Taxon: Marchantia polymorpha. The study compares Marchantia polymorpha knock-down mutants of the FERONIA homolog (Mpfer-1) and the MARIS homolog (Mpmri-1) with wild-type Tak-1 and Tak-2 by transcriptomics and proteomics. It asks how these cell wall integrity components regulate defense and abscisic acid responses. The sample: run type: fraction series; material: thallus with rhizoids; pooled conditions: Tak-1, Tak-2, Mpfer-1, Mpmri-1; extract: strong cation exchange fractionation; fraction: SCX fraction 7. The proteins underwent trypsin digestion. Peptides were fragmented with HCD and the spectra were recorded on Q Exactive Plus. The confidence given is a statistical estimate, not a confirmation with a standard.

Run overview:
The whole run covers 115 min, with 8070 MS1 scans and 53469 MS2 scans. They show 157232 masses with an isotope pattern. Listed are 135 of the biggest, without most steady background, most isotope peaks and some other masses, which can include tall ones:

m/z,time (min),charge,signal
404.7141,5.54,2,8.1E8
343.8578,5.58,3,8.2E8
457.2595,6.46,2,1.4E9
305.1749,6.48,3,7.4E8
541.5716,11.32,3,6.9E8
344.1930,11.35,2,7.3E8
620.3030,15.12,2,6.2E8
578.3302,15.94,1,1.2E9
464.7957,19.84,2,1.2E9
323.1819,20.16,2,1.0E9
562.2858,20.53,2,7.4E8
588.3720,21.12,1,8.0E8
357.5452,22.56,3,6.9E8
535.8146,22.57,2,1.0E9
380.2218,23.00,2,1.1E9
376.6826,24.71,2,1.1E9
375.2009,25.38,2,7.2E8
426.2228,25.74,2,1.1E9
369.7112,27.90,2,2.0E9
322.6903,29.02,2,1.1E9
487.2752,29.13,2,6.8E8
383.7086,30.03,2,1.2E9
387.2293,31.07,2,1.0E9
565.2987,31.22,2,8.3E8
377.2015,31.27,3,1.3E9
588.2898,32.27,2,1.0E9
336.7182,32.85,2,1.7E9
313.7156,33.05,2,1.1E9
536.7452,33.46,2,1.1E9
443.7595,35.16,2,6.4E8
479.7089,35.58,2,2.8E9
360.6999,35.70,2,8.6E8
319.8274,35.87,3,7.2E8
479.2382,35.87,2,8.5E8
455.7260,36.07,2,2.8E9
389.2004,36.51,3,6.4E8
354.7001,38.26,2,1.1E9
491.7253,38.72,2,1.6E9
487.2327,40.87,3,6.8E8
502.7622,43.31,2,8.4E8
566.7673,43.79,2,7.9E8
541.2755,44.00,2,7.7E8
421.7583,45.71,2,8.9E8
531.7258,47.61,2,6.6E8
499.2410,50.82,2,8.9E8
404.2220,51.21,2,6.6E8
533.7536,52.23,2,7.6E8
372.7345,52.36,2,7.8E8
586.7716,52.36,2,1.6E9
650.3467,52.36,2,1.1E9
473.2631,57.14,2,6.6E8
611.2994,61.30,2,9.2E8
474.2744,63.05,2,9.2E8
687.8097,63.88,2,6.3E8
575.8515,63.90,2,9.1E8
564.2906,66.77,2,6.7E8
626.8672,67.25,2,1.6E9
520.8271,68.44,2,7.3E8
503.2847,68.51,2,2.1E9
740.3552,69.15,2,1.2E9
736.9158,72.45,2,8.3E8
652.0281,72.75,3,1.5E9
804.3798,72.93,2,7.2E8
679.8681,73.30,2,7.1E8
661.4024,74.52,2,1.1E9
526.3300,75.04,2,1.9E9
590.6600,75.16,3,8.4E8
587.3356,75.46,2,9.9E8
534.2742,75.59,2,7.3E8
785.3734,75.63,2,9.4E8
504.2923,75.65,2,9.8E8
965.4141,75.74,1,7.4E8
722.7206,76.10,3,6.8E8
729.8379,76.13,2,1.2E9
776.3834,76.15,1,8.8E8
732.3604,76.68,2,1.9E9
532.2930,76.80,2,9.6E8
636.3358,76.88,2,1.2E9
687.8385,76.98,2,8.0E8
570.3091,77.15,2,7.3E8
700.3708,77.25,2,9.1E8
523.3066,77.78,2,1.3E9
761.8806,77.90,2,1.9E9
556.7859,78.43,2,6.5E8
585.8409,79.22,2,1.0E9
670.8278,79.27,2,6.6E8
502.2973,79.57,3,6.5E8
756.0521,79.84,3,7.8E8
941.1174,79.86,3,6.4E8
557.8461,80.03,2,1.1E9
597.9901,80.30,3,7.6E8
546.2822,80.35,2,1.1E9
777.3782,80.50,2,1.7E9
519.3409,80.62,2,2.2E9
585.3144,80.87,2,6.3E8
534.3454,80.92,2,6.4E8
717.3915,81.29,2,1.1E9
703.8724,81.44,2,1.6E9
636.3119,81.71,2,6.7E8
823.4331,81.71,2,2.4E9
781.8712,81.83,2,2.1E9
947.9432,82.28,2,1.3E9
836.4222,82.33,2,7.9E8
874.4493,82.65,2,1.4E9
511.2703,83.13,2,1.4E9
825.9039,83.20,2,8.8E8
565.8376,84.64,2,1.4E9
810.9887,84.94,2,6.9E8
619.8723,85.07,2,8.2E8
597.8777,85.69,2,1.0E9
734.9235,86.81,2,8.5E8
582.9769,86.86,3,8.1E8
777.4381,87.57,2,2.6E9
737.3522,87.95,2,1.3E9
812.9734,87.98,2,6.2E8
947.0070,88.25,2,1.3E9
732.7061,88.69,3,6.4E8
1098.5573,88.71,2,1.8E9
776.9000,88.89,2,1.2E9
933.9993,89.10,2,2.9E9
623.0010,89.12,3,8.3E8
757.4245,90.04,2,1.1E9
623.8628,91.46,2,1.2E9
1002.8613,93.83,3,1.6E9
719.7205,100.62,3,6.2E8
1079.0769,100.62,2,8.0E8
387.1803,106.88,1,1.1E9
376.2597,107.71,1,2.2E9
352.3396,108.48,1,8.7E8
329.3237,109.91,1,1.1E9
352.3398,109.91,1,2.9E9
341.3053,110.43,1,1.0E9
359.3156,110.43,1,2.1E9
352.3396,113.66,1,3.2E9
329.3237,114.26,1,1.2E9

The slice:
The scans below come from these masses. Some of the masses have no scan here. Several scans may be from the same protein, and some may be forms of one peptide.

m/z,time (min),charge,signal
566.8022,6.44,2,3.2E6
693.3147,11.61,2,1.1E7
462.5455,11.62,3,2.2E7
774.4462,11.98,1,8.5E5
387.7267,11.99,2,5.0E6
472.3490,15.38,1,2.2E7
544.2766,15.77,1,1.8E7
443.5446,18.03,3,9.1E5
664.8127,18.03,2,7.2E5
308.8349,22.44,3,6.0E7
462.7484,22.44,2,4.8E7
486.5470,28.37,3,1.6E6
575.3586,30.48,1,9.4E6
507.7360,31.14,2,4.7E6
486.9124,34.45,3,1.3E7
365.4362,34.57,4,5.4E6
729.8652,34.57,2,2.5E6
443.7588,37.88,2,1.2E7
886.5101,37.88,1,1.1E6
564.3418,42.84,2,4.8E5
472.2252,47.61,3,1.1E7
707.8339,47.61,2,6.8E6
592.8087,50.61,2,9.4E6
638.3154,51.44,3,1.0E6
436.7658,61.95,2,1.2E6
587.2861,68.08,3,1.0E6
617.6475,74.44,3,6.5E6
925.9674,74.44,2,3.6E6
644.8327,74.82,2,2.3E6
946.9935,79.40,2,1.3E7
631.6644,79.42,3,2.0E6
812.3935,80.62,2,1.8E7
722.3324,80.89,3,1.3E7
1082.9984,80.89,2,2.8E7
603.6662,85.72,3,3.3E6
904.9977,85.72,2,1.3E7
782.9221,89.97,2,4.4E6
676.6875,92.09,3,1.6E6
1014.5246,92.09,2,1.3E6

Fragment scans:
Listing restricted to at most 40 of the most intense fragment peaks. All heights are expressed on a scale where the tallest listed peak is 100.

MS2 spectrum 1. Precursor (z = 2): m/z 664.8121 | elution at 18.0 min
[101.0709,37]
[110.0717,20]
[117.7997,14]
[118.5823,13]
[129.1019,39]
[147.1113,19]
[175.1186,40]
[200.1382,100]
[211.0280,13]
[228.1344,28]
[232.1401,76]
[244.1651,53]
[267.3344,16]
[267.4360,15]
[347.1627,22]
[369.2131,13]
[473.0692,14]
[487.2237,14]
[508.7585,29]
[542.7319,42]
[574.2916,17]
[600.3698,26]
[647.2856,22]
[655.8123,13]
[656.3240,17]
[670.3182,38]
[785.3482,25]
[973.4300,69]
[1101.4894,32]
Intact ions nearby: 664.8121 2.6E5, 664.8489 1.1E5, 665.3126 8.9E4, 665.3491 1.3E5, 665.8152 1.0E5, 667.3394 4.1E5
Top candidate: NLQSTDSHVDGR, 0.99
Source protein: Nucleolar 27S pre-rRNA processing Urb2/Npa2 C-terminal domain-containing protein (Mp_3g19910, A0AAF6B2Q7)
Fragment assignments: imm. Q = 101.0709 | imm. H = 110.0717 | y(1)+ = 175.1186 | a(2)+ = 200.1382 | b(2)+ = 228.1344 | y(2)+ = 232.1401 | y(3)+ = 347.1627 | y(9)++ = 487.2237 | y(10)-NH3++ = 542.7319 | parent-H2O++ = 655.8123 | y(6)+ = 670.3182 | y(7)+ = 785.3482 | y(9)+ = 973.4300 | y(10)+ = 1101.4894

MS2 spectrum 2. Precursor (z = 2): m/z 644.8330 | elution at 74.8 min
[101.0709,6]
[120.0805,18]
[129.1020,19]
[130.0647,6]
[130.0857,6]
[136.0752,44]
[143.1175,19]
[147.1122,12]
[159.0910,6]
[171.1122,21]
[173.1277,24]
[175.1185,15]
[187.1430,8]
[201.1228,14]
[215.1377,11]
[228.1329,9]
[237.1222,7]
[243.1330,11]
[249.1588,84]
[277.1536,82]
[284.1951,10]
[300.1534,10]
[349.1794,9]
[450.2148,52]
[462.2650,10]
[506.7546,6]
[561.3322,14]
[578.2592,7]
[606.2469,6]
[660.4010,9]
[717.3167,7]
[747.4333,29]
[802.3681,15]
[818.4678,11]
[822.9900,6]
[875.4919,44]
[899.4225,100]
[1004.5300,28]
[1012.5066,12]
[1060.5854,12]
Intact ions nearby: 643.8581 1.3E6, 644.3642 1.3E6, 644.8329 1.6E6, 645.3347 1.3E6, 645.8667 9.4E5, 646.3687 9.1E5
Top candidate: YIIPGGSSGYFK, 0.90
Source protein: prolycopene isomerase (Mp_5g24430, A0AAF6BLT6)
Fragment assignments: imm. F = 120.0805 | y(1)-H2O+ = 129.1020 | y(1)-NH3+ = 130.0857 | imm. Y = 136.0752 | y(1)+ = 147.1122 | a(2)+ = 249.1588 | b(2)+ = 277.1536 | y(9)++ = 450.2148 | y(10)++ = 506.7546 | y(8)+ = 802.3681 | y(9)+ = 899.4225 | y(10)+ = 1012.5066
Likely interfering peptide: LGLEGASVVISSR (2+, m/z 644.37): b(2)+ = 171.1122 | y(1)+ = 175.1185 | b(3)+ = 284.1951 | y(3)+ = 349.1794 | y(4)+ = 462.2650 | y(5)+ = 561.3322 | y(6)+ = 660.4010 | y(7)+ = 747.4333 | y(8)+ = 818.4678 | y(9)+ = 875.4919 | y(10)+ = 1004.5300

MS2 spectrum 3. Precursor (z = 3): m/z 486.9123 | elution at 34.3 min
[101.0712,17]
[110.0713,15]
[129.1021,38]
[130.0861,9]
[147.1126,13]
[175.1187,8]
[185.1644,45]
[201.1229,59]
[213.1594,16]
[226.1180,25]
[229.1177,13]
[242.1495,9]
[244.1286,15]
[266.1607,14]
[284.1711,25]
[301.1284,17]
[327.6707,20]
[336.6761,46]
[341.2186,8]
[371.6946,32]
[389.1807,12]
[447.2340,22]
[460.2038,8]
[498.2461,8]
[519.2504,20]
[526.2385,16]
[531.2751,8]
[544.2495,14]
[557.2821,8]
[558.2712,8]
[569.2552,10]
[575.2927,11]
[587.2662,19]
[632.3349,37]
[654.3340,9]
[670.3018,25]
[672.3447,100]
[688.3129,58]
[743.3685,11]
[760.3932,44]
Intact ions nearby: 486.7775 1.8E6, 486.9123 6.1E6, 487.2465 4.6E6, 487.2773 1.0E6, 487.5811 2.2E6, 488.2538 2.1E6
Top candidate: DLDKDTVPQYHK, 0.99
Source protein: Protein transport protein SEC23 (Mp_7g12190, A0AAF6BYP1)
Fragment assignments: imm. Q = 101.0712 | imm. H = 110.0713 | y(1)-H2O+ = 129.1021 | y(1)-NH3+ = 130.0861 | y(1)+ = 147.1126 | a(2)+ = 201.1229 | int(PQ) = 226.1180 | b(2)+ = 229.1177 | int(DK) = 244.1286 | y(2)-H2O+ = 266.1607 | y(2)+ = 284.1711 | int(YH) = 301.1284 | y(5)++ = 336.6761 | int(PQY) = 389.1807 | y(3)+ = 447.2340 | int(DKDT) = 460.2038 | int(PQYH) = 526.2385 | y(4)-H2O+ = 557.2821 | y(4)-NH3+ = 558.2712 | b(5)-H2O+ = 569.2552 | y(4)+ = 575.2927 | b(5)+ = 587.2662 | b(6)-H2O+ = 670.3018 | y(5)+ = 672.3447 | b(6)+ = 688.3129

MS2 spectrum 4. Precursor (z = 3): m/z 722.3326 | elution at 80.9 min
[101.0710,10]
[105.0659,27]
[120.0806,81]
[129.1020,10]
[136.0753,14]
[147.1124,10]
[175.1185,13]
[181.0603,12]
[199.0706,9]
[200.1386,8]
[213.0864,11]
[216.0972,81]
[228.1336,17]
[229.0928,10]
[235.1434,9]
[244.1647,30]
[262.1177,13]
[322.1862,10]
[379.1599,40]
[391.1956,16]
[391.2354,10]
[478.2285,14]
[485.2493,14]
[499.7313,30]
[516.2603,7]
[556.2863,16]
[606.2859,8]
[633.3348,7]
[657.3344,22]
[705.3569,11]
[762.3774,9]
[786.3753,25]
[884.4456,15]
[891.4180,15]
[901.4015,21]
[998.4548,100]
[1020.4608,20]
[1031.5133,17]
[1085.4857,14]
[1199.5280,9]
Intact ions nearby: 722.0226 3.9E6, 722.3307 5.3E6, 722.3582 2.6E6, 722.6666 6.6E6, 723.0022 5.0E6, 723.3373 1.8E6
Top candidate: SQYVQVFNNSPDETAYFR, 0.99
Source protein: Protein transport protein SEC23 (Mp_7g12190, A0AAF6BYP1)
Fragment assignments: imm. Q = 101.0710 | imm. F = 120.0806 | imm. Y = 136.0753 | y(1)+ = 175.1185 | b(2)-NH3+ = 199.0706 | int(VQ-CO) = 200.1386 | int(PD) = 213.0864 | b(2)+ = 216.0972 | int(VQ) = 228.1336 | int(NN) = 229.0928 | int(FN) = 262.1177 | y(2)+ = 322.1862 | b(3)+ = 379.1599 | int(QYV) = 391.1956 | b(4)+ = 478.2285 | y(3)+ = 485.2493 | y(8)++ = 499.7313 | y(4)+ = 556.2863 | b(5)+ = 606.2859 | y(5)+ = 657.3344 | b(6)+ = 705.3569 | y(6)+ = 786.3753 | y(7)+ = 901.4015 | y(8)+ = 998.4548 | y(9)+ = 1085.4857 | y(10)+ = 1199.5280
Likely interfering peptide: KDLQLDGNFLEEENQFPK (3+, m/z 722.02): y(1)+ = 147.1124 | y(2)+ = 244.1647 | y(3)+ = 391.2354 | y(5)+ = 633.3348 | y(6)+ = 762.3774 | b(8)+ = 884.4456 | y(7)+ = 891.4180 | y(8)+ = 1020.4608 | b(9)+ = 1031.5133

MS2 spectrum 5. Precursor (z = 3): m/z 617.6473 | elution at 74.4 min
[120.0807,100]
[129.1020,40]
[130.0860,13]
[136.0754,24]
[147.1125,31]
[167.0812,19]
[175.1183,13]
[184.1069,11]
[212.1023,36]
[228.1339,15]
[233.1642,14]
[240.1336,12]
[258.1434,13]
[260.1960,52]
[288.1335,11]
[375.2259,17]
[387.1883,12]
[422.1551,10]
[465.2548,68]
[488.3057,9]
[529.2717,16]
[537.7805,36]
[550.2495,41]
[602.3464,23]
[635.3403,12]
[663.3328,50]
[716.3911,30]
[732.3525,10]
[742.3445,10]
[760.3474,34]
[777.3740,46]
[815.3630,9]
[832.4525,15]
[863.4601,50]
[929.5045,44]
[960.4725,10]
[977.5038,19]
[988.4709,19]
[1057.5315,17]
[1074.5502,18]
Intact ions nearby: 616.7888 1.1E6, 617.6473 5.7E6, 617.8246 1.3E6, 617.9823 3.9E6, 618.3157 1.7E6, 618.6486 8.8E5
Top candidate: KEEYINPNFNNLDLK, 0.99
Source protein: Protein TIC 214 (tic214, A0A2Z6DTA6)
Fragment assignments: imm. F = 120.0807 | y(1)-H2O+ = 129.1020 | y(1)-NH3+ = 130.0860 | imm. Y = 136.0754 | y(1)+ = 147.1125 | int(NP-CO) = 184.1069 | int(NP) = 212.1023 | int(IN) = 228.1339 | b(2)-H2O+ = 240.1336 | b(2)+ = 258.1434 | y(2)+ = 260.1960 | y(3)+ = 375.2259 | b(3)+ = 387.1883 | int(EEY) = 422.1551 | y(4)+ = 488.3057 | y(9)-NH3++ = 529.2717 | y(9)++ = 537.7805 | b(4)+ = 550.2495 | y(5)+ = 602.3464 | a(5)+ = 635.3403 | b(5)+ = 663.3328 | y(6)+ = 716.3911 | b(6)-NH3+ = 760.3474 | b(6)+ = 777.3740 | y(7)+ = 863.4601 | y(8)-NH3+ = 960.4725 | y(8)+ = 977.5038 | b(8)+ = 988.4709 | y(9)-NH3+ = 1057.5315 | y(9)+ = 1074.5502

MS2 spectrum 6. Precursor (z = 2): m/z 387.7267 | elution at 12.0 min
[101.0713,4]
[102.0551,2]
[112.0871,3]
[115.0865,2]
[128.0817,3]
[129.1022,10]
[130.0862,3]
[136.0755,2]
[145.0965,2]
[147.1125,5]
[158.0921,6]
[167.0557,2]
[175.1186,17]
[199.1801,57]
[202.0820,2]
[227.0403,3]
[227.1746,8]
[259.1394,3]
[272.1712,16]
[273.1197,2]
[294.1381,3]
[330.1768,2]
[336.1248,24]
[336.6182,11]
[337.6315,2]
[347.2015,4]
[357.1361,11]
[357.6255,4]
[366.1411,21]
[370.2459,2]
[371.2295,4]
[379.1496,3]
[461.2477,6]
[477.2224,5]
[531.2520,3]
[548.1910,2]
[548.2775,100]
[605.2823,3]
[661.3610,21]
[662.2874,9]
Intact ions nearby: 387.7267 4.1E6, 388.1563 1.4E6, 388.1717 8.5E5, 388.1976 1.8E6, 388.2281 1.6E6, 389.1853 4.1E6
Top candidate: IISNATR, 0.99
Source protein: prolycopene isomerase (Mp_5g24430, A0AAF6BLT6)
Fragment assignments: imm. R-NH3 = 112.0871 | y(1)-NH3+ = 158.0921 | y(1)+ = 175.1186 | a(2)+ = 199.1801 | int(SN) = 202.0820 | b(2)+ = 227.1746 | y(2)-NH3+ = 259.1394 | int(SNA) = 273.1197 | y(3)-NH3+ = 330.1768 | y(3)+ = 347.2015 | y(4)+ = 461.2477 | y(5)-NH3+ = 531.2520 | y(5)+ = 548.2775 | y(6)+ = 661.3610

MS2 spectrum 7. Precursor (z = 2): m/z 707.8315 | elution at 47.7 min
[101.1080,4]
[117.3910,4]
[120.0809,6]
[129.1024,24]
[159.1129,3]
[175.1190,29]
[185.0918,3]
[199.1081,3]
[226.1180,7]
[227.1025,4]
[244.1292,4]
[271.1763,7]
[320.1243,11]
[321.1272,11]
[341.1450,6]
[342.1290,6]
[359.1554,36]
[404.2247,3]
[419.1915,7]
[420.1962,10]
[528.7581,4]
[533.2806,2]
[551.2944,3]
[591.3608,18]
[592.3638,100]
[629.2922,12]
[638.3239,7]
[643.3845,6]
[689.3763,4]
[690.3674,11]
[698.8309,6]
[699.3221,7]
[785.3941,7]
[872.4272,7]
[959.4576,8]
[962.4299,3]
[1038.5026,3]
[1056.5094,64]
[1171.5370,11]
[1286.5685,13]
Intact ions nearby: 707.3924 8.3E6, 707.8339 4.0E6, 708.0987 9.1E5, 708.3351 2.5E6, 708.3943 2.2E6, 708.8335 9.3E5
Top candidate: KDDPSSFSFTQR, 0.99
Source protein: Protein transport protein SEC23 (Mp_7g12190, A0AAF6BYP1)
Fragment assignments: a(1)+ = 101.1080 | imm. F = 120.0809 | y(1)+ = 175.1190 | int(PS) = 185.0918 | b(2)-H2O+ = 226.1180 | b(2)-NH3+ = 227.1025 | b(2)+ = 244.1292 | b(3)-H2O+ = 341.1450 | b(3)-NH3+ = 342.1290 | b(3)+ = 359.1554 | y(3)+ = 404.2247 | int(PSSF) = 419.1915 | y(9)++ = 528.7581 | y(4)-H2O+ = 533.2806 | y(4)+ = 551.2944 | y(5)+ = 638.3239 | parent-H2O++ = 698.8309 | parent-NH3++ = 699.3221 | y(6)+ = 785.3941 | y(7)+ = 872.4272 | y(8)+ = 959.4576 | y(9)-H2O+ = 1038.5026 | y(9)+ = 1056.5094 | y(10)+ = 1171.5370 | y(11)+ = 1286.5685

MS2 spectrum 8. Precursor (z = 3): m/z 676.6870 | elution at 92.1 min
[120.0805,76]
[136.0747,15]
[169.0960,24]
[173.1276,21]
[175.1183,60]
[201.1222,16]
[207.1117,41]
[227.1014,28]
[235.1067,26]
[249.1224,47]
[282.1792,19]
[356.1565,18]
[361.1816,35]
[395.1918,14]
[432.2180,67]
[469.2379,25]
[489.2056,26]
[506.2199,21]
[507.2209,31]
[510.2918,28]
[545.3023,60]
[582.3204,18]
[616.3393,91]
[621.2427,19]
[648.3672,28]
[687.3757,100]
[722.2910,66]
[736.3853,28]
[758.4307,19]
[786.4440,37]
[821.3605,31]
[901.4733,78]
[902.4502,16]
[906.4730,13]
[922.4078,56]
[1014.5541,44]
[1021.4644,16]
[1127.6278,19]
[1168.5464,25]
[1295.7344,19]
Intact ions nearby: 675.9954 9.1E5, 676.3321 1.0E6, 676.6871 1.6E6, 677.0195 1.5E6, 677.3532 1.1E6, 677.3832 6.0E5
Top candidate: SFNSAPEPALLDVAAIAADR, 0.99
Source protein: Protein transport protein SEC23 (Mp_7g12190, A0AAF6BYP1)
Fragment assignments: imm. F = 120.0805 | int(AP) = 169.0960 | y(1)+ = 175.1183 | a(2)+ = 207.1117 | int(PE) = 227.1014 | b(2)+ = 235.1067 | int(PAL) = 282.1792 | y(3)+ = 361.1816 | int(APEP) = 395.1918 | y(4)+ = 432.2180 | b(5)-H2O+ = 489.2056 | b(5)+ = 507.2209 | int(PALLD) = 510.2918 | y(5)+ = 545.3023 | y(6)+ = 616.3393 | y(13)++ = 648.3672 | y(7)+ = 687.3757 | y(8)+ = 786.4440 | y(9)+ = 901.4733 | y(10)+ = 1014.5541 | y(11)+ = 1127.6278 | y(13)+ = 1295.7344

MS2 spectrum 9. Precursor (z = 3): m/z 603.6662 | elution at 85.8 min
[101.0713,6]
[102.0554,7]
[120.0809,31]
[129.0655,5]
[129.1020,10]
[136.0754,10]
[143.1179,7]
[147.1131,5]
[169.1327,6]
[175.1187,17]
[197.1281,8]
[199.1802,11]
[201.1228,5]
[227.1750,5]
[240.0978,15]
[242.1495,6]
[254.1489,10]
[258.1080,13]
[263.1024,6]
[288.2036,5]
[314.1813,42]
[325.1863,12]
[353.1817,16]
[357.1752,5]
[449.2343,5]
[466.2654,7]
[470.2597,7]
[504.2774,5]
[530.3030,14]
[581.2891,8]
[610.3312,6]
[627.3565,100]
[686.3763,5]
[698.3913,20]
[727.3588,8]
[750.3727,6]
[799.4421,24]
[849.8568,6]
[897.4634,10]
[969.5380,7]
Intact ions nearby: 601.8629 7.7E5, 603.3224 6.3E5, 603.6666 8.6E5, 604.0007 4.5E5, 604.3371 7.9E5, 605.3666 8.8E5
Top candidate: EQILDQLGLTAPGGLQR, 0.99
Source protein: Protein transport protein SEC23 (Mp_7g12190, A0AAF6BYP1)
Fragment assignments: imm. Q = 101.0713 | a(1)+ = 102.0554 | y(1)+ = 175.1187 | int(IL-CO) = 199.1802 | int(IL) = 227.1750 | b(2)-H2O+ = 240.0978 | int(QI) = 242.1495 | b(2)+ = 258.1080 | y(6)++ = 314.1813 | int(PGGL) = 325.1863 | b(3)-H2O+ = 353.1817 | int(LDQ) = 357.1752 | b(4)-H2O+ = 466.2654 | int(QILD) = 470.2597 | y(5)+ = 530.3030 | b(5)-H2O+ = 581.2891 | y(6)-NH3+ = 610.3312 | y(6)+ = 627.3565 | y(7)+ = 698.3913 | b(6)+ = 727.3588 | y(8)+ = 799.4421 | b(8)+ = 897.4634 | y(10)+ = 969.5380

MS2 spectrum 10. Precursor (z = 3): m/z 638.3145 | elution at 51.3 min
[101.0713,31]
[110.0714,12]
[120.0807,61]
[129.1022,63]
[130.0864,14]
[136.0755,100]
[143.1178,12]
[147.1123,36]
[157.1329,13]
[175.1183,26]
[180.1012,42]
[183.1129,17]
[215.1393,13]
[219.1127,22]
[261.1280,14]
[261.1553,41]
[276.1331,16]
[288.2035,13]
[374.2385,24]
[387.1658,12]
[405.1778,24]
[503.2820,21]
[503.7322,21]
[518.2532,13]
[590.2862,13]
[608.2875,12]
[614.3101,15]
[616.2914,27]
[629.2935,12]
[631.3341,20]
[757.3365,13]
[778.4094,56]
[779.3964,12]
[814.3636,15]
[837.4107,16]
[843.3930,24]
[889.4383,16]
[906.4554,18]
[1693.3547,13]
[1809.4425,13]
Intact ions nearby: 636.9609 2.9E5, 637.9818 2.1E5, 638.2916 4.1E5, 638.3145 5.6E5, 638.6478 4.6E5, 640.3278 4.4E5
Top candidate: IM(ox)KPDQNYQFQEINK at M+1, 0.99
Source protein: Protein TIC 214 (tic214, A0A2Z6DTA6)
Fragment assignments: imm. Q = 101.0713 | imm. F = 120.0807 | y(1)-H2O+ = 129.1022 | y(1)-NH3+ = 130.0864 | imm. Y = 136.0755 | y(1)+ = 147.1123 | b(2)+ = 261.1280 | y(2)+ = 261.1553 | int(QF) = 276.1331 | y(3)+ = 374.2385 | int(FQE-H2O) = 387.1658 | int(FQE) = 405.1778 | y(4)+ = 503.2820 | b(8)++ = 503.7322 | y(5)-NH3+ = 614.3101 | y(5)+ = 631.3341 | y(6)+ = 778.4094 | b(7)-CH4SO+ = 779.3964 | b(7)+ = 843.3930 | y(7)-NH3+ = 889.4383 | y(7)+ = 906.4554

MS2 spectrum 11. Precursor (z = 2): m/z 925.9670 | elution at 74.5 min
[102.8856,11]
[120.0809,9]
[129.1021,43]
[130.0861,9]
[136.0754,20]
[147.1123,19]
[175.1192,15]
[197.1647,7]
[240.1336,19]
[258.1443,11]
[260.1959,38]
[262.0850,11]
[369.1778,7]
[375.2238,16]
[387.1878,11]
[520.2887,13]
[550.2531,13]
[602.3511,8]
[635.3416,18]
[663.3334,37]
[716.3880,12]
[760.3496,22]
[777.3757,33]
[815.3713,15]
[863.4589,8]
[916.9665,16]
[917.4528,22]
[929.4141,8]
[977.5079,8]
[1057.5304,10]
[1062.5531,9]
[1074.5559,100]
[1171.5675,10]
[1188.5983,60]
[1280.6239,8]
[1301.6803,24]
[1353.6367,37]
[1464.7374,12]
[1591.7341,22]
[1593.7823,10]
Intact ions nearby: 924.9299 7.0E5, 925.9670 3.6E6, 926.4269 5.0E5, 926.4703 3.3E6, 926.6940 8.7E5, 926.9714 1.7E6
Same neutral mass as scan 5, at another charge and at about the same time. Shared peaks include scan 5's y(1)+, y(2)+, y(3)+, y(5)+, y(6)+, y(7)+, y(8)+ and y(9)+.
Top candidate: KEEYINPNFNNLDLK, 0.99
Source protein: Protein TIC 214 (tic214, A0A2Z6DTA6)
Fragment assignments: imm. F = 120.0809 | y(1)-H2O+ = 129.1021 | y(1)-NH3+ = 130.0861 | imm. Y = 136.0754 | y(1)+ = 147.1123 | b(2)-H2O+ = 240.1336 | b(2)+ = 258.1443 | y(2)+ = 260.1959 | b(3)-H2O+ = 369.1778 | y(3)+ = 375.2238 | b(3)+ = 387.1878 | b(4)+ = 550.2531 | y(5)+ = 602.3511 | a(5)+ = 635.3416 | b(5)+ = 663.3334 | y(6)+ = 716.3880 | b(6)-NH3+ = 760.3496 | b(6)+ = 777.3757 | y(7)+ = 863.4589 | parent-H2O++ = 916.9665 | parent-NH3++ = 917.4528 | y(8)+ = 977.5079 | y(9)-NH3+ = 1057.5304 | y(9)+ = 1074.5559 | y(10)-NH3+ = 1171.5675 | y(10)+ = 1188.5983 | y(11)+ = 1301.6803 | y(12)+ = 1464.7374 | b(13)+ = 1591.7341 | y(13)+ = 1593.7823

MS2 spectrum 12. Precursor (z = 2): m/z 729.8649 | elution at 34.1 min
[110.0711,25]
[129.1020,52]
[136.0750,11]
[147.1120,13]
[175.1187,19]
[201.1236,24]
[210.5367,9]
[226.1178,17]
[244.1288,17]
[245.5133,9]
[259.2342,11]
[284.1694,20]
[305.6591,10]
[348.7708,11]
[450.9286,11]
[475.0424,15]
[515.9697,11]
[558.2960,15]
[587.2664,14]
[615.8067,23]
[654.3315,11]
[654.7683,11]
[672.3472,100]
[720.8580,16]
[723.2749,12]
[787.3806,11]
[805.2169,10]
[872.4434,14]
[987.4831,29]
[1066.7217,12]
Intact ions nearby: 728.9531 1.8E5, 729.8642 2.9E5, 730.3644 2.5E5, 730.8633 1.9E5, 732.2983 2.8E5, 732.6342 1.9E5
The same neutral mass as scan 3, in a different charge state and at about the same time. Shared peaks include that scan's b(5)+, y(1)+, y(2)+ and y(5)+.
Top candidate: DLDKDTVPQYHK, 0.99
Source protein: Protein transport protein SEC23 (Mp_7g12190, A0AAF6BYP1)
Fragment assignments: imm. H = 110.0711 | y(1)-H2O+ = 129.1020 | imm. Y = 136.0750 | y(1)+ = 147.1120 | a(2)+ = 201.1236 | int(PQ) = 226.1178 | int(DK) = 244.1288 | y(2)+ = 284.1694 | y(9)++ = 558.2960 | b(5)+ = 587.2664 | y(10)++ = 615.8067 | y(5)+ = 672.3472 | parent-H2O++ = 720.8580 | b(7)+ = 787.3806 | y(8)+ = 987.4831

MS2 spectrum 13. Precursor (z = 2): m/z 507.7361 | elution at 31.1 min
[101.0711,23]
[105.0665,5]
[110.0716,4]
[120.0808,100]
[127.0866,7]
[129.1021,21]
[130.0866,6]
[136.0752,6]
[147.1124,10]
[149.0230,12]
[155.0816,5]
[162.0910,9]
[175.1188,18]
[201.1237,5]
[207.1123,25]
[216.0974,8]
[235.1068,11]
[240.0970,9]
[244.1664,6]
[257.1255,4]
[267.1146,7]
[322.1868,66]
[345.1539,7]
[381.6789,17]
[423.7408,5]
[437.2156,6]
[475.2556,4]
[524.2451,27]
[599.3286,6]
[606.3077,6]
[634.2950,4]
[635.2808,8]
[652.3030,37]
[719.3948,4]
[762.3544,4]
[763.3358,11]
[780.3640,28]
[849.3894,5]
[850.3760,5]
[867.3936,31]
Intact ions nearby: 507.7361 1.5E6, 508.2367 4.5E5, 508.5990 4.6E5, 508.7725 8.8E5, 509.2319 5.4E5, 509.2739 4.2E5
Top candidate: FSQQSDFR, 0.99
Source protein: Protein TIC 214 (tic214, A0A2Z6DTA6)
Fragment assignments: imm. Q = 101.0711 | imm. F = 120.0808 | y(1)+ = 175.1188 | a(2)+ = 207.1123 | int(SQ) = 216.0974 | b(2)+ = 235.1068 | int(QQ) = 257.1255 | y(2)+ = 322.1868 | b(3)-H2O+ = 345.1539 | y(6)-H2O++ = 381.6789 | y(3)+ = 437.2156 | y(4)+ = 524.2451 | y(5)-H2O+ = 634.2950 | y(5)-NH3+ = 635.2808 | y(5)+ = 652.3030 | y(6)-H2O+ = 762.3544 | y(6)-NH3+ = 763.3358 | y(6)+ = 780.3640 | y(7)-H2O+ = 849.3894 | y(7)+ = 867.3936

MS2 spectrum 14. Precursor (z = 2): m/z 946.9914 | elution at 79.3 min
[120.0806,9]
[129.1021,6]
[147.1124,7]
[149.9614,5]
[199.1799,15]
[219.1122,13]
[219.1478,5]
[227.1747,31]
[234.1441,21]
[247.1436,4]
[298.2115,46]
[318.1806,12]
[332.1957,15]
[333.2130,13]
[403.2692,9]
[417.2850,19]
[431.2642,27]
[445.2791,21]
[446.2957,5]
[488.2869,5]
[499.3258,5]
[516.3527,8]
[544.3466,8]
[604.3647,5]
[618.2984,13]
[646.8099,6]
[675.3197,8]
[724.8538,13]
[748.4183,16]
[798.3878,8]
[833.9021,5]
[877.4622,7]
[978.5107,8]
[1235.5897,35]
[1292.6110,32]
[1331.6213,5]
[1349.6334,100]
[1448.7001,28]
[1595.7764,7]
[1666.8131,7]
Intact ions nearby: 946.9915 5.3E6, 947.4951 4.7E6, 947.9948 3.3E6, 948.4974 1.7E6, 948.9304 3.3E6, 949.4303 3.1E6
Top candidate: ILAFVGGPC(cam)TEGSGTIVSK, 0.99
Source protein: Protein transport protein SEC23 (Mp_7g12190, A0AAF6BYP1)
Fragment assignments: imm. F = 120.0806 | y(1)-H2O+ = 129.1021 | y(1)+ = 147.1124 | a(2)+ = 199.1799 | int(AF) = 219.1122 | int(FV-CO) = 219.1478 | b(2)+ = 227.1747 | y(2)+ = 234.1441 | int(FV) = 247.1436 | b(3)+ = 298.2115 | int(AFV) = 318.1806 | int(LAF) = 332.1957 | y(3)+ = 333.2130 | a(4)+ = 417.2850 | int(LAFV) = 431.2642 | b(4)+ = 445.2791 | y(4)+ = 446.2957 | a(5)+ = 516.3527 | b(5)+ = 544.3466 | y(6)+ = 604.3647 | y(12)++ = 618.2984 | y(13)++ = 646.8099 | y(14)++ = 675.3197 | y(15)++ = 724.8538 | y(8)+ = 748.4183 | y(16)++ = 798.3878 | y(17)++ = 833.9021 | y(9)+ = 877.4622 | y(10)+ = 978.5107 | y(12)+ = 1235.5897 | y(13)+ = 1292.6110 | y(14)-H2O+ = 1331.6213 | y(14)+ = 1349.6334 | y(15)+ = 1448.7001 | y(16)+ = 1595.7764 | y(17)+ = 1666.8131

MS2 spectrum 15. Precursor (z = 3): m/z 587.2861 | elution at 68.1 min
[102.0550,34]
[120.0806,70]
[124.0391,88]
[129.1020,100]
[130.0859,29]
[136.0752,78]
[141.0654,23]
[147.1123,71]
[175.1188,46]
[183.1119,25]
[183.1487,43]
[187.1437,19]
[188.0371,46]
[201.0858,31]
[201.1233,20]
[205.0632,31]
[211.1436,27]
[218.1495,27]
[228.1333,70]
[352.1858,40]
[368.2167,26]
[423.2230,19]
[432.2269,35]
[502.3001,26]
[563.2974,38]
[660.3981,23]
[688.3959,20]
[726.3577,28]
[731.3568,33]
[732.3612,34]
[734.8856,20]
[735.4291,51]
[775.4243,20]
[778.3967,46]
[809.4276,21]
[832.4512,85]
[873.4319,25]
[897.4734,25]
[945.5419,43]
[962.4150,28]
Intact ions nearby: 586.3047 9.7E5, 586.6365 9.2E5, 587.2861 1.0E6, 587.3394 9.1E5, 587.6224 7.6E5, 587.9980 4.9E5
Top candidate: GM(ox)SSEEIIDHINTAVK, 0.90
Source protein: SSD domain-containing protein (AXG93_4875s1070, A0A176WMK2)
Fragment assignments: imm. E = 102.0550 | y(1)-H2O+ = 129.1020 | y(1)-NH3+ = 130.0859 | b(2)-CH4SO+ = 141.0654 | y(1)+ = 147.1123 | y(4)-NH3++ = 201.1233 | b(2)+ = 205.0632 | y(13)++ = 734.8856 | y(14)++ = 778.3967 | y(8)+ = 897.4734
Likely interfering peptide: AGVLGDAVTITR (2+, m/z 586.84): y(1)+ = 175.1188 | b(3)+ = 228.1333 | y(6)+ = 660.3981 | y(7)+ = 775.4243 | y(8)+ = 832.4512

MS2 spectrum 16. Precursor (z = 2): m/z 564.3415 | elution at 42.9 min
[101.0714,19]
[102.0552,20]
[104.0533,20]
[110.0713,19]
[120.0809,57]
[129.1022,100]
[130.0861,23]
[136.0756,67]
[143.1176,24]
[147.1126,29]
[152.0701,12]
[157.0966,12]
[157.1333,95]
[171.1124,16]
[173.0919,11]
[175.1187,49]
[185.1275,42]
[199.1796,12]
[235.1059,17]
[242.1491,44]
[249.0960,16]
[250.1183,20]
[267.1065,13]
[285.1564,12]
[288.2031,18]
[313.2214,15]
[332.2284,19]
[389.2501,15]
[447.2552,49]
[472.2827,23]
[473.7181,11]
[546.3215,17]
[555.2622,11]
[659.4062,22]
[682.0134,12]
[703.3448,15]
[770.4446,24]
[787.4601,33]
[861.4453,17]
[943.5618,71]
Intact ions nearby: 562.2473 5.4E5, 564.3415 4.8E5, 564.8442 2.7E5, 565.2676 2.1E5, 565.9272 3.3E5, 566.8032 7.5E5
Top candidate: AIGVQLVN(deam)GKK, 0.99
Source protein: prolycopene isomerase (Mp_5g24430, A0AAF6BLT6)
Fragment assignments: imm. Q = 101.0714 | y(1)-H2O+ = 129.1022 | y(1)-NH3+ = 130.0861 | int(IG-CO) = 143.1176 | y(1)+ = 147.1126 | int(GV) = 157.0966 | a(2)+ = 157.1333 | int(IG) = 171.1124 | b(2)+ = 185.1275 | b(3)+ = 242.1491 | int(GVQ) = 285.1564 | y(3)+ = 332.2284 | y(4)+ = 447.2552 | y(9)++ = 472.2827 | y(5)+ = 546.3215 | y(6)+ = 659.4062 | y(7)-NH3+ = 770.4446 | y(7)+ = 787.4601 | y(9)+ = 943.5618

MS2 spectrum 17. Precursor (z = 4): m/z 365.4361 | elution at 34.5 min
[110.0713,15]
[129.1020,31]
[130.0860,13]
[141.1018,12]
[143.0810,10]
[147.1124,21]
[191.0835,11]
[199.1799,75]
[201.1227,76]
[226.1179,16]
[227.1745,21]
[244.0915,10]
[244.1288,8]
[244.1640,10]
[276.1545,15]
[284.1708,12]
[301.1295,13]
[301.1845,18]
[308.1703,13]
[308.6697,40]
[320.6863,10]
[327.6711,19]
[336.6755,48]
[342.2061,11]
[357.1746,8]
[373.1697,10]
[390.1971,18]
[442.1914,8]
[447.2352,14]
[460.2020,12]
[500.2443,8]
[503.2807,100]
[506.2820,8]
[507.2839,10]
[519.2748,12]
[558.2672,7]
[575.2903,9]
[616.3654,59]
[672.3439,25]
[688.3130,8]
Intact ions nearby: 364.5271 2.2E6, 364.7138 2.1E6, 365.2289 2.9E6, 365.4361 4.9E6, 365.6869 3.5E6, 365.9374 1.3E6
Same neutral mass as scan 12, in a different charge state and at about the same time. The peaks in common include that scan's y(1)+, y(2)+ and y(5)+.
Top candidate: DLDKDTVPQYHK, 0.99
Source protein: Protein transport protein SEC23 (Mp_7g12190, A0AAF6BYP1)
Fragment assignments: imm. H = 110.0713 | y(1)-H2O+ = 129.1020 | y(1)-NH3+ = 130.0860 | y(1)+ = 147.1124 | a(2)+ = 201.1227 | y(2)+ = 284.1708 | y(5)++ = 336.6755 | y(3)+ = 447.2352 | int(DKDT) = 460.2020 | y(4)-NH3+ = 558.2672 | y(4)+ = 575.2903 | y(5)+ = 672.3439 | b(6)+ = 688.3130

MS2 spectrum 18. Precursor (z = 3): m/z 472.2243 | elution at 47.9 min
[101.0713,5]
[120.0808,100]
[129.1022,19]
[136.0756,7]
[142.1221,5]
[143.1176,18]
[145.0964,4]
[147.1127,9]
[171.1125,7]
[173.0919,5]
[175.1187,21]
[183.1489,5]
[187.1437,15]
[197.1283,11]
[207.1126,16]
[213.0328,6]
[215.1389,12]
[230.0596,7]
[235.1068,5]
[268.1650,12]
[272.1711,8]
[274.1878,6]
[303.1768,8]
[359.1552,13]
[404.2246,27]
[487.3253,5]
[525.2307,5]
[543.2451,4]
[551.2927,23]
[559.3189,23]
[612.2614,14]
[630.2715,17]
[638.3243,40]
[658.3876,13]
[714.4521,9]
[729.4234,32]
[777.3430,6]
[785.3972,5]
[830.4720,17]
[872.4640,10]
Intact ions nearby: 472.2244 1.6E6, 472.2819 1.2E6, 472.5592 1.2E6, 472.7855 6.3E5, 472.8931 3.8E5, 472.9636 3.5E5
Same neutral mass as scan 7, at another charge and at about the same time. The peaks in common include that scan's b(3)+, y(1)+, y(3)+, y(4)+, y(5)+ and y(6)+.
Top candidate: KDDPSSFSFTQR, 0.99
Source protein: Protein transport protein SEC23 (Mp_7g12190, A0AAF6BYP1)
Fragment assignments: imm. Q = 101.0713 | imm. F = 120.0808 | y(1)+ = 175.1187 | int(SF-CO) = 207.1126 | int(SF) = 235.1068 | y(2)+ = 303.1768 | b(3)+ = 359.1552 | y(3)+ = 404.2246 | b(5)-H2O+ = 525.2307 | b(5)+ = 543.2451 | y(4)+ = 551.2927 | b(6)-H2O+ = 612.2614 | b(6)+ = 630.2715 | y(5)+ = 638.3243 | b(7)+ = 777.3430 | y(6)+ = 785.3972

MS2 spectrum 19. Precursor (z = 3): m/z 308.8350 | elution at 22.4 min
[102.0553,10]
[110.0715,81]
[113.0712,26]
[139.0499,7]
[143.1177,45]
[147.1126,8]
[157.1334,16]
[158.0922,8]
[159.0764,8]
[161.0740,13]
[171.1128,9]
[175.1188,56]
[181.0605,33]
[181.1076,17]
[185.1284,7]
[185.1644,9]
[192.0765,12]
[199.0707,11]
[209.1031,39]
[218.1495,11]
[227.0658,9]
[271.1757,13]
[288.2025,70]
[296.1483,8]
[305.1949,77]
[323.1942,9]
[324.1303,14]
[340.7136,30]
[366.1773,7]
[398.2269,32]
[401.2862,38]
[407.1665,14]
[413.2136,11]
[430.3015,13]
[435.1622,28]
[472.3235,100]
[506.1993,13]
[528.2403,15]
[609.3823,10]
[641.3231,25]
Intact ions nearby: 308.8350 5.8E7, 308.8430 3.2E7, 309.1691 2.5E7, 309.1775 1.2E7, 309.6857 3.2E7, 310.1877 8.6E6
Top candidate: EDAHAIIR, 0.99
Source protein: Protein transport protein SEC23 (Mp_7g12190, A0AAF6BYP1)
Fragment assignments: a(1)+ = 102.0553 | imm. H = 110.0715 | int(AI-CO) = 157.1334 | y(1)-NH3+ = 158.0922 | y(1)+ = 175.1188 | int(AH-CO) = 181.1076 | int(AI) = 185.1284 | int(AH) = 209.1031 | b(2)-H2O+ = 227.0658 | y(2)-NH3+ = 271.1757 | y(2)+ = 288.2025 | y(5)++ = 305.1949 | int(DAH) = 324.1303 | y(6)++ = 340.7136 | y(7)++ = 398.2269 | y(3)+ = 401.2862 | b(4)-H2O+ = 435.1622 | y(4)+ = 472.3235 | b(5)-H2O+ = 506.1993 | y(5)+ = 609.3823

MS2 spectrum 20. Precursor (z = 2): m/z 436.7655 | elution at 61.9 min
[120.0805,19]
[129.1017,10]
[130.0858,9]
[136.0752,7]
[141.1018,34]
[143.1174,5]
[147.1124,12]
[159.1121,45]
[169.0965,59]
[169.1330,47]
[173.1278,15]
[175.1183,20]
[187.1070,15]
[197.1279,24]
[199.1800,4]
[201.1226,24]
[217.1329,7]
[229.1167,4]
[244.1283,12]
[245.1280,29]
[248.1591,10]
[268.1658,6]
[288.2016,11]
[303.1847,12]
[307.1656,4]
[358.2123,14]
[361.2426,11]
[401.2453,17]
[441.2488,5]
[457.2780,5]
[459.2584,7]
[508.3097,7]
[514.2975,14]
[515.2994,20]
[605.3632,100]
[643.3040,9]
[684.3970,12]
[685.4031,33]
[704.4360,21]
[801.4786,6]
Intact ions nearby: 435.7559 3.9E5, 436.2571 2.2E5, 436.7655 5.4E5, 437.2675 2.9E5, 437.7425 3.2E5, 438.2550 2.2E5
Top candidate: APVPFITK, 0.99
Source protein: Protein TIC 214 (tic214, A0A2Z6DTA6)
Fragment assignments: imm. F = 120.0805 | y(1)-H2O+ = 129.1017 | y(1)-NH3+ = 130.0858 | a(2)+ = 141.1018 | y(1)+ = 147.1124 | b(2)+ = 169.0965 | int(PV-CO) = 169.1330 | int(PV) = 197.1279 | int(PF-CO) = 217.1329 | int(PF) = 245.1280 | y(2)+ = 248.1591 | b(3)+ = 268.1658 | y(5)++ = 303.1847 | int(PFI) = 358.2123 | y(3)+ = 361.2426 | y(7)++ = 401.2453 | int(PVPF) = 441.2488 | int(VPFI) = 457.2780 | int(PFIT) = 459.2584 | y(4)+ = 508.3097 | y(5)+ = 605.3632 | y(6)+ = 704.4360 | y(7)+ = 801.4786

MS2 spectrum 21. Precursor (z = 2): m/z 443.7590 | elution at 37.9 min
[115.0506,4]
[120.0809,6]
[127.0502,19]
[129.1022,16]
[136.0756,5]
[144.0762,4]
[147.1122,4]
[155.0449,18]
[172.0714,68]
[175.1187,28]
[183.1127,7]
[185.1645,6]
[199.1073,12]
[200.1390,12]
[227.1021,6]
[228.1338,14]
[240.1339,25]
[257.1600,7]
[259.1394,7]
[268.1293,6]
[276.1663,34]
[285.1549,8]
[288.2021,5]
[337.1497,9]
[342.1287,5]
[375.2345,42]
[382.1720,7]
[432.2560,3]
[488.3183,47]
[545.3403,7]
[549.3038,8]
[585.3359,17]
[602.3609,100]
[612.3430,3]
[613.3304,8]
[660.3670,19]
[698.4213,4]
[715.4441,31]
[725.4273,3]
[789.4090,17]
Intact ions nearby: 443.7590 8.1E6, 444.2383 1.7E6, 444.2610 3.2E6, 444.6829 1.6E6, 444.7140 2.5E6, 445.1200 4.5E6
Top candidate: GNINLVTR, 0.99
Source protein: prolycopene isomerase (Mp_5g24430, A0AAF6BLT6)
Fragment assignments: a(2)+ = 144.0762 | b(2)-NH3+ = 155.0449 | b(2)+ = 172.0714 | y(1)+ = 175.1187 | int(NI-CO) = 200.1390 | int(NI) = 228.1338 | a(3)+ = 257.1600 | y(2)-NH3+ = 259.1394 | b(3)-NH3+ = 268.1293 | y(2)+ = 276.1663 | b(3)+ = 285.1549 | y(3)+ = 375.2345 | b(4)-NH3+ = 382.1720 | y(4)+ = 488.3183 | y(5)-NH3+ = 585.3359 | y(5)+ = 602.3609 | y(6)-NH3+ = 698.4213 | y(6)+ = 715.4441

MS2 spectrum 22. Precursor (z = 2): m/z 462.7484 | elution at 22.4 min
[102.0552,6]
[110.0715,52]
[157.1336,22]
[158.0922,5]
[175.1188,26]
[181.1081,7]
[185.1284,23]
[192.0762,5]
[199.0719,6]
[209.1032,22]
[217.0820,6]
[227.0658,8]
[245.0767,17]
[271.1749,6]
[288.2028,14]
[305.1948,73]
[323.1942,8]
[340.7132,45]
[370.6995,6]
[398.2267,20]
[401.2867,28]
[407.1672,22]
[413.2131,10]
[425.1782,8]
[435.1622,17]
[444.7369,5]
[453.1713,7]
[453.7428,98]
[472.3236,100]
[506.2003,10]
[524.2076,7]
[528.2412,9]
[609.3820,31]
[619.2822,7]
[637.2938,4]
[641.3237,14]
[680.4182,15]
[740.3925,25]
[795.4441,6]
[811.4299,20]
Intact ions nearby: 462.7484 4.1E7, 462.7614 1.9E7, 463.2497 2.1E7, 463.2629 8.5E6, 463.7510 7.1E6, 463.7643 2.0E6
The same neutral mass as scan 19, in a different charge state and at about the same time. The peaks in common include that scan's y(1)+, y(2)+, y(3)+, y(4)+, y(5)+, y(5)++, y(6)++ and y(7)++.
Top candidate: EDAHAIIR, 0.99
Source protein: Protein transport protein SEC23 (Mp_7g12190, A0AAF6BYP1)
Fragment assignments: a(1)+ = 102.0552 | imm. H = 110.0715 | y(1)-NH3+ = 158.0922 | y(1)+ = 175.1188 | int(AH-CO) = 181.1081 | int(AH) = 209.1032 | a(2)+ = 217.0820 | b(2)-H2O+ = 227.0658 | b(2)+ = 245.0767 | y(2)-NH3+ = 271.1749 | y(2)+ = 288.2028 | y(5)++ = 305.1948 | y(6)++ = 340.7132 | y(7)++ = 398.2267 | y(3)+ = 401.2867 | a(4)+ = 425.1782 | b(4)-H2O+ = 435.1622 | b(4)+ = 453.1713 | parent-H2O++ = 453.7428 | y(4)+ = 472.3236 | b(5)-H2O+ = 506.2003 | b(5)+ = 524.2076 | y(5)+ = 609.3820 | b(6)-H2O+ = 619.2822 | b(6)+ = 637.2938 | y(6)+ = 680.4182 | y(7)+ = 795.4441
Likely interfering peptide: IAVIDHEK (2+, m/z 462.76): b(2)+ = 185.1284 | y(3)+ = 413.2131 | y(4)+ = 528.2412 | y(5)+ = 641.3237 | y(6)+ = 740.3925 | y(7)+ = 811.4299

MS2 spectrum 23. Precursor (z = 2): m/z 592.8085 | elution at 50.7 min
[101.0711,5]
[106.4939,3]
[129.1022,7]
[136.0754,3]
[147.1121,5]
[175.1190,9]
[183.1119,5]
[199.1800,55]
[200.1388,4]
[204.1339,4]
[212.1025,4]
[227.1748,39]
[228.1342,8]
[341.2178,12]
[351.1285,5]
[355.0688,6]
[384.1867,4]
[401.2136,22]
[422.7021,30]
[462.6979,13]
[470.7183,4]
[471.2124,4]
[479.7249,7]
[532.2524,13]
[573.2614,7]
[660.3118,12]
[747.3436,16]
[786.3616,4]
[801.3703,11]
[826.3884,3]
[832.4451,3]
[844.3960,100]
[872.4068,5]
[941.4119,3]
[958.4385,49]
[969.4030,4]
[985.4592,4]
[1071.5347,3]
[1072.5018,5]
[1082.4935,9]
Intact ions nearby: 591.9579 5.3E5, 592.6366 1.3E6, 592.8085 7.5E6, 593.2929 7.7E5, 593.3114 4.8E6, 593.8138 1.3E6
Top candidate: LLNPSQMPER, 0.99
Source protein: prolycopene isomerase (Mp_5g24430, A0AAF6BLT6)
Fragment assignments: imm. Q = 101.0711 | y(1)+ = 175.1190 | a(2)+ = 199.1800 | int(LN-CO) = 200.1388 | int(NP) = 212.1025 | b(2)+ = 227.1748 | int(LN) = 228.1342 | b(3)+ = 341.2178 | y(3)-NH3+ = 384.1867 | y(3)+ = 401.2136 | y(7)++ = 422.7021 | y(8)-H2O++ = 470.7183 | y(8)-NH3++ = 471.2124 | y(8)++ = 479.7249 | y(4)+ = 532.2524 | y(5)+ = 660.3118 | y(6)+ = 747.3436 | y(7)-H2O+ = 826.3884 | y(7)+ = 844.3960 | y(8)-NH3+ = 941.4119 | y(8)+ = 958.4385

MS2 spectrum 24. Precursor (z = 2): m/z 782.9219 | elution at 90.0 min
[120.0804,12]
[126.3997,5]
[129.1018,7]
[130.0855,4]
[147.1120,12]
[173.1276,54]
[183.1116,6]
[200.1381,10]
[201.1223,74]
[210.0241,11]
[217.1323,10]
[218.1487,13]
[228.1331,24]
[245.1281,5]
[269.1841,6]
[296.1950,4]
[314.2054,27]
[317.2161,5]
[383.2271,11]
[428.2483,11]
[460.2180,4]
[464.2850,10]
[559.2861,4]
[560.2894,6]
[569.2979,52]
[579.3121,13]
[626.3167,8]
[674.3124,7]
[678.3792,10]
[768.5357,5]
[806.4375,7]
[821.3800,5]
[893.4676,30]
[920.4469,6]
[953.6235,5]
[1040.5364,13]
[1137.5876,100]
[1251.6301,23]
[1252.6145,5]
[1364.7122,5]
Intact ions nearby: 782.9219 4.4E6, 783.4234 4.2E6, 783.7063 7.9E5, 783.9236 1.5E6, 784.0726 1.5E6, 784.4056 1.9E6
Top candidate: SLLNPFSQVDFVAK, 0.99
Source protein: Protein transport protein SEC23 (Mp_7g12190, A0AAF6BYP1)
Fragment assignments: imm. F = 120.0804 | y(1)-H2O+ = 129.1018 | y(1)-NH3+ = 130.0855 | y(1)+ = 147.1120 | a(2)+ = 173.1276 | b(2)-H2O+ = 183.1116 | y(2)-H2O+ = 200.1381 | b(2)+ = 201.1223 | int(PF-CO) = 217.1323 | y(2)+ = 218.1487 | int(LN) = 228.1331 | int(PF) = 245.1281 | b(3)-H2O+ = 296.1950 | b(3)+ = 314.2054 | y(3)+ = 317.2161 | b(4)+ = 428.2483 | int(PFSQ) = 460.2180 | y(4)+ = 464.2850 | int(PFSQV) = 559.2861 | y(10)-H2O++ = 560.2894 | y(10)++ = 569.2979 | y(5)+ = 579.3121 | y(11)++ = 626.3167 | int(PFSQVD) = 674.3124 | y(6)+ = 678.3792 | y(7)+ = 806.4375 | y(8)+ = 893.4676 | y(9)+ = 1040.5364 | y(10)+ = 1137.5876 | y(11)+ = 1251.6301 | y(12)+ = 1364.7122

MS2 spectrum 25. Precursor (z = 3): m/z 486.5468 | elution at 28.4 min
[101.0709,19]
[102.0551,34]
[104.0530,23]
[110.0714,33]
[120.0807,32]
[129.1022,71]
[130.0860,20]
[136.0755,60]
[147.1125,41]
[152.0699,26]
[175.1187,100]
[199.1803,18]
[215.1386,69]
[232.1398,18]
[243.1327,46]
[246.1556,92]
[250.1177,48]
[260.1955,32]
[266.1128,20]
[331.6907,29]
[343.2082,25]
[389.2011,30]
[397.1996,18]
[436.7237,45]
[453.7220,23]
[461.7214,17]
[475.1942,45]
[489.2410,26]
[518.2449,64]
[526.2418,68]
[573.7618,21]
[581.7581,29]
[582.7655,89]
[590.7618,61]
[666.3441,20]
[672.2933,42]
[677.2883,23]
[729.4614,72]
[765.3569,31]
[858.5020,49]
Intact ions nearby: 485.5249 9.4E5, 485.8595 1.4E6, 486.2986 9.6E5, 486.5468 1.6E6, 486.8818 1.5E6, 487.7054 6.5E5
Top candidate: none found

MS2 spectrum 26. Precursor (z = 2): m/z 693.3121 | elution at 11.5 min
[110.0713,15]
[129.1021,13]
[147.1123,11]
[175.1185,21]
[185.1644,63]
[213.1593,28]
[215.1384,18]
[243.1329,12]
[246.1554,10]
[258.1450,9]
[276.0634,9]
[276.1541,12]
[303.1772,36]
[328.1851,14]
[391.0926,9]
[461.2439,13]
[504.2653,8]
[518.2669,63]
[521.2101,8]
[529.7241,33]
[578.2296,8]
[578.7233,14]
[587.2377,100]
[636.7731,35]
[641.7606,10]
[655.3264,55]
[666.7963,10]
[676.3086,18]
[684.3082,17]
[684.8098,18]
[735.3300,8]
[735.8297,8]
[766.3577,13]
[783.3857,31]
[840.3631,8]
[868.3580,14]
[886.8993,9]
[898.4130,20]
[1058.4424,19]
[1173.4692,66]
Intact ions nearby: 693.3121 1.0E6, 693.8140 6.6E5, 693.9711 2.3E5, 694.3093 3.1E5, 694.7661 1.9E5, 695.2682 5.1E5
Top candidate: LVDC(cam)DQHGSQAR, 0.99
Source protein: Protein transport protein SEC23 (Mp_7g12190, A0AAF6BYP1)
Fragment assignments: imm. H = 110.0713 | y(1)+ = 175.1185 | a(2)+ = 185.1644 | b(2)+ = 213.1593 | y(2)+ = 246.1554 | int(DC(cam)) = 276.0634 | b(3)+ = 328.1851 | int(DC(cam)D) = 391.0926 | y(4)+ = 461.2439 | y(5)+ = 518.2669 | y(9)-NH3++ = 521.2101 | y(9)++ = 529.7241 | y(10)-H2O++ = 578.2296 | y(10)-NH3++ = 578.7233 | y(10)++ = 587.2377 | y(11)++ = 636.7731 | y(6)+ = 655.3264 | parent-H2O++ = 684.3082 | parent-H2O++ iso1 = 684.8098 | y(7)-NH3+ = 766.3577 | y(7)+ = 783.3857 | a(7)+ = 840.3631 | b(7)+ = 868.3580 | y(8)+ = 898.4130 | y(9)+ = 1058.4424 | y(10)+ = 1173.4692

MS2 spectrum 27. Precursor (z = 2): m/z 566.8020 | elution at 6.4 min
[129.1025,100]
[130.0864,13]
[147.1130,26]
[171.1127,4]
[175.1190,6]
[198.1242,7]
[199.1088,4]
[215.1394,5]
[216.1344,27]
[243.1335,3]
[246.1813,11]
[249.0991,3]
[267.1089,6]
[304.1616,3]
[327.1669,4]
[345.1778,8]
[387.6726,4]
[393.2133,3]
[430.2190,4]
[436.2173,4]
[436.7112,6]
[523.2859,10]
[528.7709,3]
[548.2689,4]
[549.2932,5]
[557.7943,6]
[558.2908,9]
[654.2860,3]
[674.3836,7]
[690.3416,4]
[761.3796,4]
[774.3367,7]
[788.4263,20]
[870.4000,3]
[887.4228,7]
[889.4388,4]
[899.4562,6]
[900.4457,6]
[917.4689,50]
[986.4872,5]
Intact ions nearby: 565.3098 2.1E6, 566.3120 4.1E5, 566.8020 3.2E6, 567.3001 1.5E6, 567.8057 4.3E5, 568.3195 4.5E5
Top candidate: SKENSNNLVK, 0.99
Source protein: Protein TIC 214 (tic214, A0A2Z6DTA6)
Fragment assignments: y(1)-H2O+ = 129.1025 | y(1)-NH3+ = 130.0864 | y(1)+ = 147.1130 | b(2)-H2O+ = 198.1242 | b(2)-NH3+ = 199.1088 | b(2)+ = 216.1344 | y(2)+ = 246.1813 | b(3)-H2O+ = 327.1669 | b(3)+ = 345.1778 | b(7)++ = 387.6726 | y(9)++ = 523.2859 | parent-H2O++ = 557.7943 | parent-NH3++ = 558.2908 | y(6)+ = 674.3836 | b(7)+ = 774.3367 | y(7)+ = 788.4263 | b(8)-NH3+ = 870.4000 | b(8)+ = 887.4228 | y(8)-H2O+ = 899.4562 | y(8)-NH3+ = 900.4457 | y(8)+ = 917.4689 | b(9)+ = 986.4872

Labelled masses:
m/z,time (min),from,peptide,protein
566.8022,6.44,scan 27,SKENSNNLVK,tic214
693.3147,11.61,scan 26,LVDC(cam)DQHGSQAR,Protein transport protein SEC23 (A0AAF6BYP1)
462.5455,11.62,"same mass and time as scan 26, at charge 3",LVDC(cam)DQHGSQAR,Protein transport protein SEC23 (A0AAF6BYP1)
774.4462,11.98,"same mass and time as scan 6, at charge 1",IISNATR,prolycopene isomerase (A0AAF6BLT6)
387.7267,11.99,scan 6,IISNATR,prolycopene isomerase (A0AAF6BLT6)
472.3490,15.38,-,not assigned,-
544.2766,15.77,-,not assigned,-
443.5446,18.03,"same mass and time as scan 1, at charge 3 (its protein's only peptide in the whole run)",NLQSTDSHVDGR,Nucleolar 27S pre-rRNA processing Urb2/Npa2 C-terminal domain-containing protein (A0AAF6B2Q7) (rests on one peptide)
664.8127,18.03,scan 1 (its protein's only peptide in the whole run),NLQSTDSHVDGR,Nucleolar 27S pre-rRNA processing Urb2/Npa2 C-terminal domain-containing protein (A0AAF6B2Q7) (rests on one peptide)
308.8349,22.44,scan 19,EDAHAIIR,Protein transport protein SEC23 (A0AAF6BYP1)
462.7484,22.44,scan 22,EDAHAIIR,Protein transport protein SEC23 (A0AAF6BYP1)
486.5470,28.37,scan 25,not assigned,-
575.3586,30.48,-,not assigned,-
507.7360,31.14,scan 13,FSQQSDFR,tic214
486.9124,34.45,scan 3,DLDKDTVPQYHK,Protein transport protein SEC23 (A0AAF6BYP1)
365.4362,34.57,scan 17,DLDKDTVPQYHK,Protein transport protein SEC23 (A0AAF6BYP1)
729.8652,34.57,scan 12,DLDKDTVPQYHK,Protein transport protein SEC23 (A0AAF6BYP1)
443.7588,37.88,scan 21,GNINLVTR,prolycopene isomerase (A0AAF6BLT6)
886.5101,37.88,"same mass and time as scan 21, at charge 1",GNINLVTR,prolycopene isomerase (A0AAF6BLT6)
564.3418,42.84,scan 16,AIGVQLVN(deam)GKK,prolycopene isomerase (A0AAF6BLT6)
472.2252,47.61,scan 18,KDDPSSFSFTQR,Protein transport protein SEC23 (A0AAF6BYP1)
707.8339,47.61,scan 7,KDDPSSFSFTQR,Protein transport protein SEC23 (A0AAF6BYP1)
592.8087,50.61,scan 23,LLNPSQMPER,prolycopene isomerase (A0AAF6BLT6)
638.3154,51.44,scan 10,IM(ox)KPDQNYQFQEINK at M+1,tic214
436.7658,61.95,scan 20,APVPFITK,tic214
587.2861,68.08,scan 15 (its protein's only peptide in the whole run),GM(ox)SSEEIIDHINTAVK,SSD domain-containing protein (A0A176WMK2) (rests on one peptide)
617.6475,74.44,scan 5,KEEYINPNFNNLDLK,tic214
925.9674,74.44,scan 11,KEEYINPNFNNLDLK,tic214
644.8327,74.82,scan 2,YIIPGGSSGYFK,prolycopene isomerase (A0AAF6BLT6)
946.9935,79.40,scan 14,ILAFVGGPC(cam)TEGSGTIVSK,Protein transport protein SEC23 (A0AAF6BYP1)
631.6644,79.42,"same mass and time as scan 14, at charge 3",ILAFVGGPC(cam)TEGSGTIVSK,Protein transport protein SEC23 (A0AAF6BYP1)
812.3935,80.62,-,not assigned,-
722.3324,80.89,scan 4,SQYVQVFNNSPDETAYFR,Protein transport protein SEC23 (A0AAF6BYP1)
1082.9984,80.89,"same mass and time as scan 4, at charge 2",SQYVQVFNNSPDETAYFR,Protein transport protein SEC23 (A0AAF6BYP1)
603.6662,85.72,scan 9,EQILDQLGLTAPGGLQR,Protein transport protein SEC23 (A0AAF6BYP1)
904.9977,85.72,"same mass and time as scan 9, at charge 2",EQILDQLGLTAPGGLQR,Protein transport protein SEC23 (A0AAF6BYP1)
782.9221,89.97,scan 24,SLLNPFSQVDFVAK,Protein transport protein SEC23 (A0AAF6BYP1)
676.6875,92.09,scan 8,SFNSAPEPALLDVAAIAADR,Protein transport protein SEC23 (A0AAF6BYP1)
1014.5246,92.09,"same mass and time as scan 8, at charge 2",SFNSAPEPALLDVAAIAADR,Protein transport protein SEC23 (A0AAF6BYP1)

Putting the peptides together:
- Scans 2, 6, 16, 21 and 23: 5 peptides of prolycopene isomerase (Mp_5g24430, A0AAF6BLT6). These scans cover residues 126-137, 157-164, 356-366, 372-378 and 385-394 of its 612 residues.
- Scans 3, 4, 7, 8, 9, 12, 14, 17, 18, 19, 22, 24 and 26: 9 peptides of Protein transport protein SEC23 (Mp_7g12190, A0AAF6BYP1). These scans cover residues 62-75, 192-208, 289-307, 318-329, 567-578, 592-609, 632-651, 695-702 and 710-721 of its 767 residues.
- Scans 5, 10, 11, 13, 20 and 27: 5 peptides of Protein TIC 214 (tic214, A0A2Z6DTA6). These scans cover residues 228-235, 569-583, 632-639, 846-855 and 929-943 of its 1063 residues.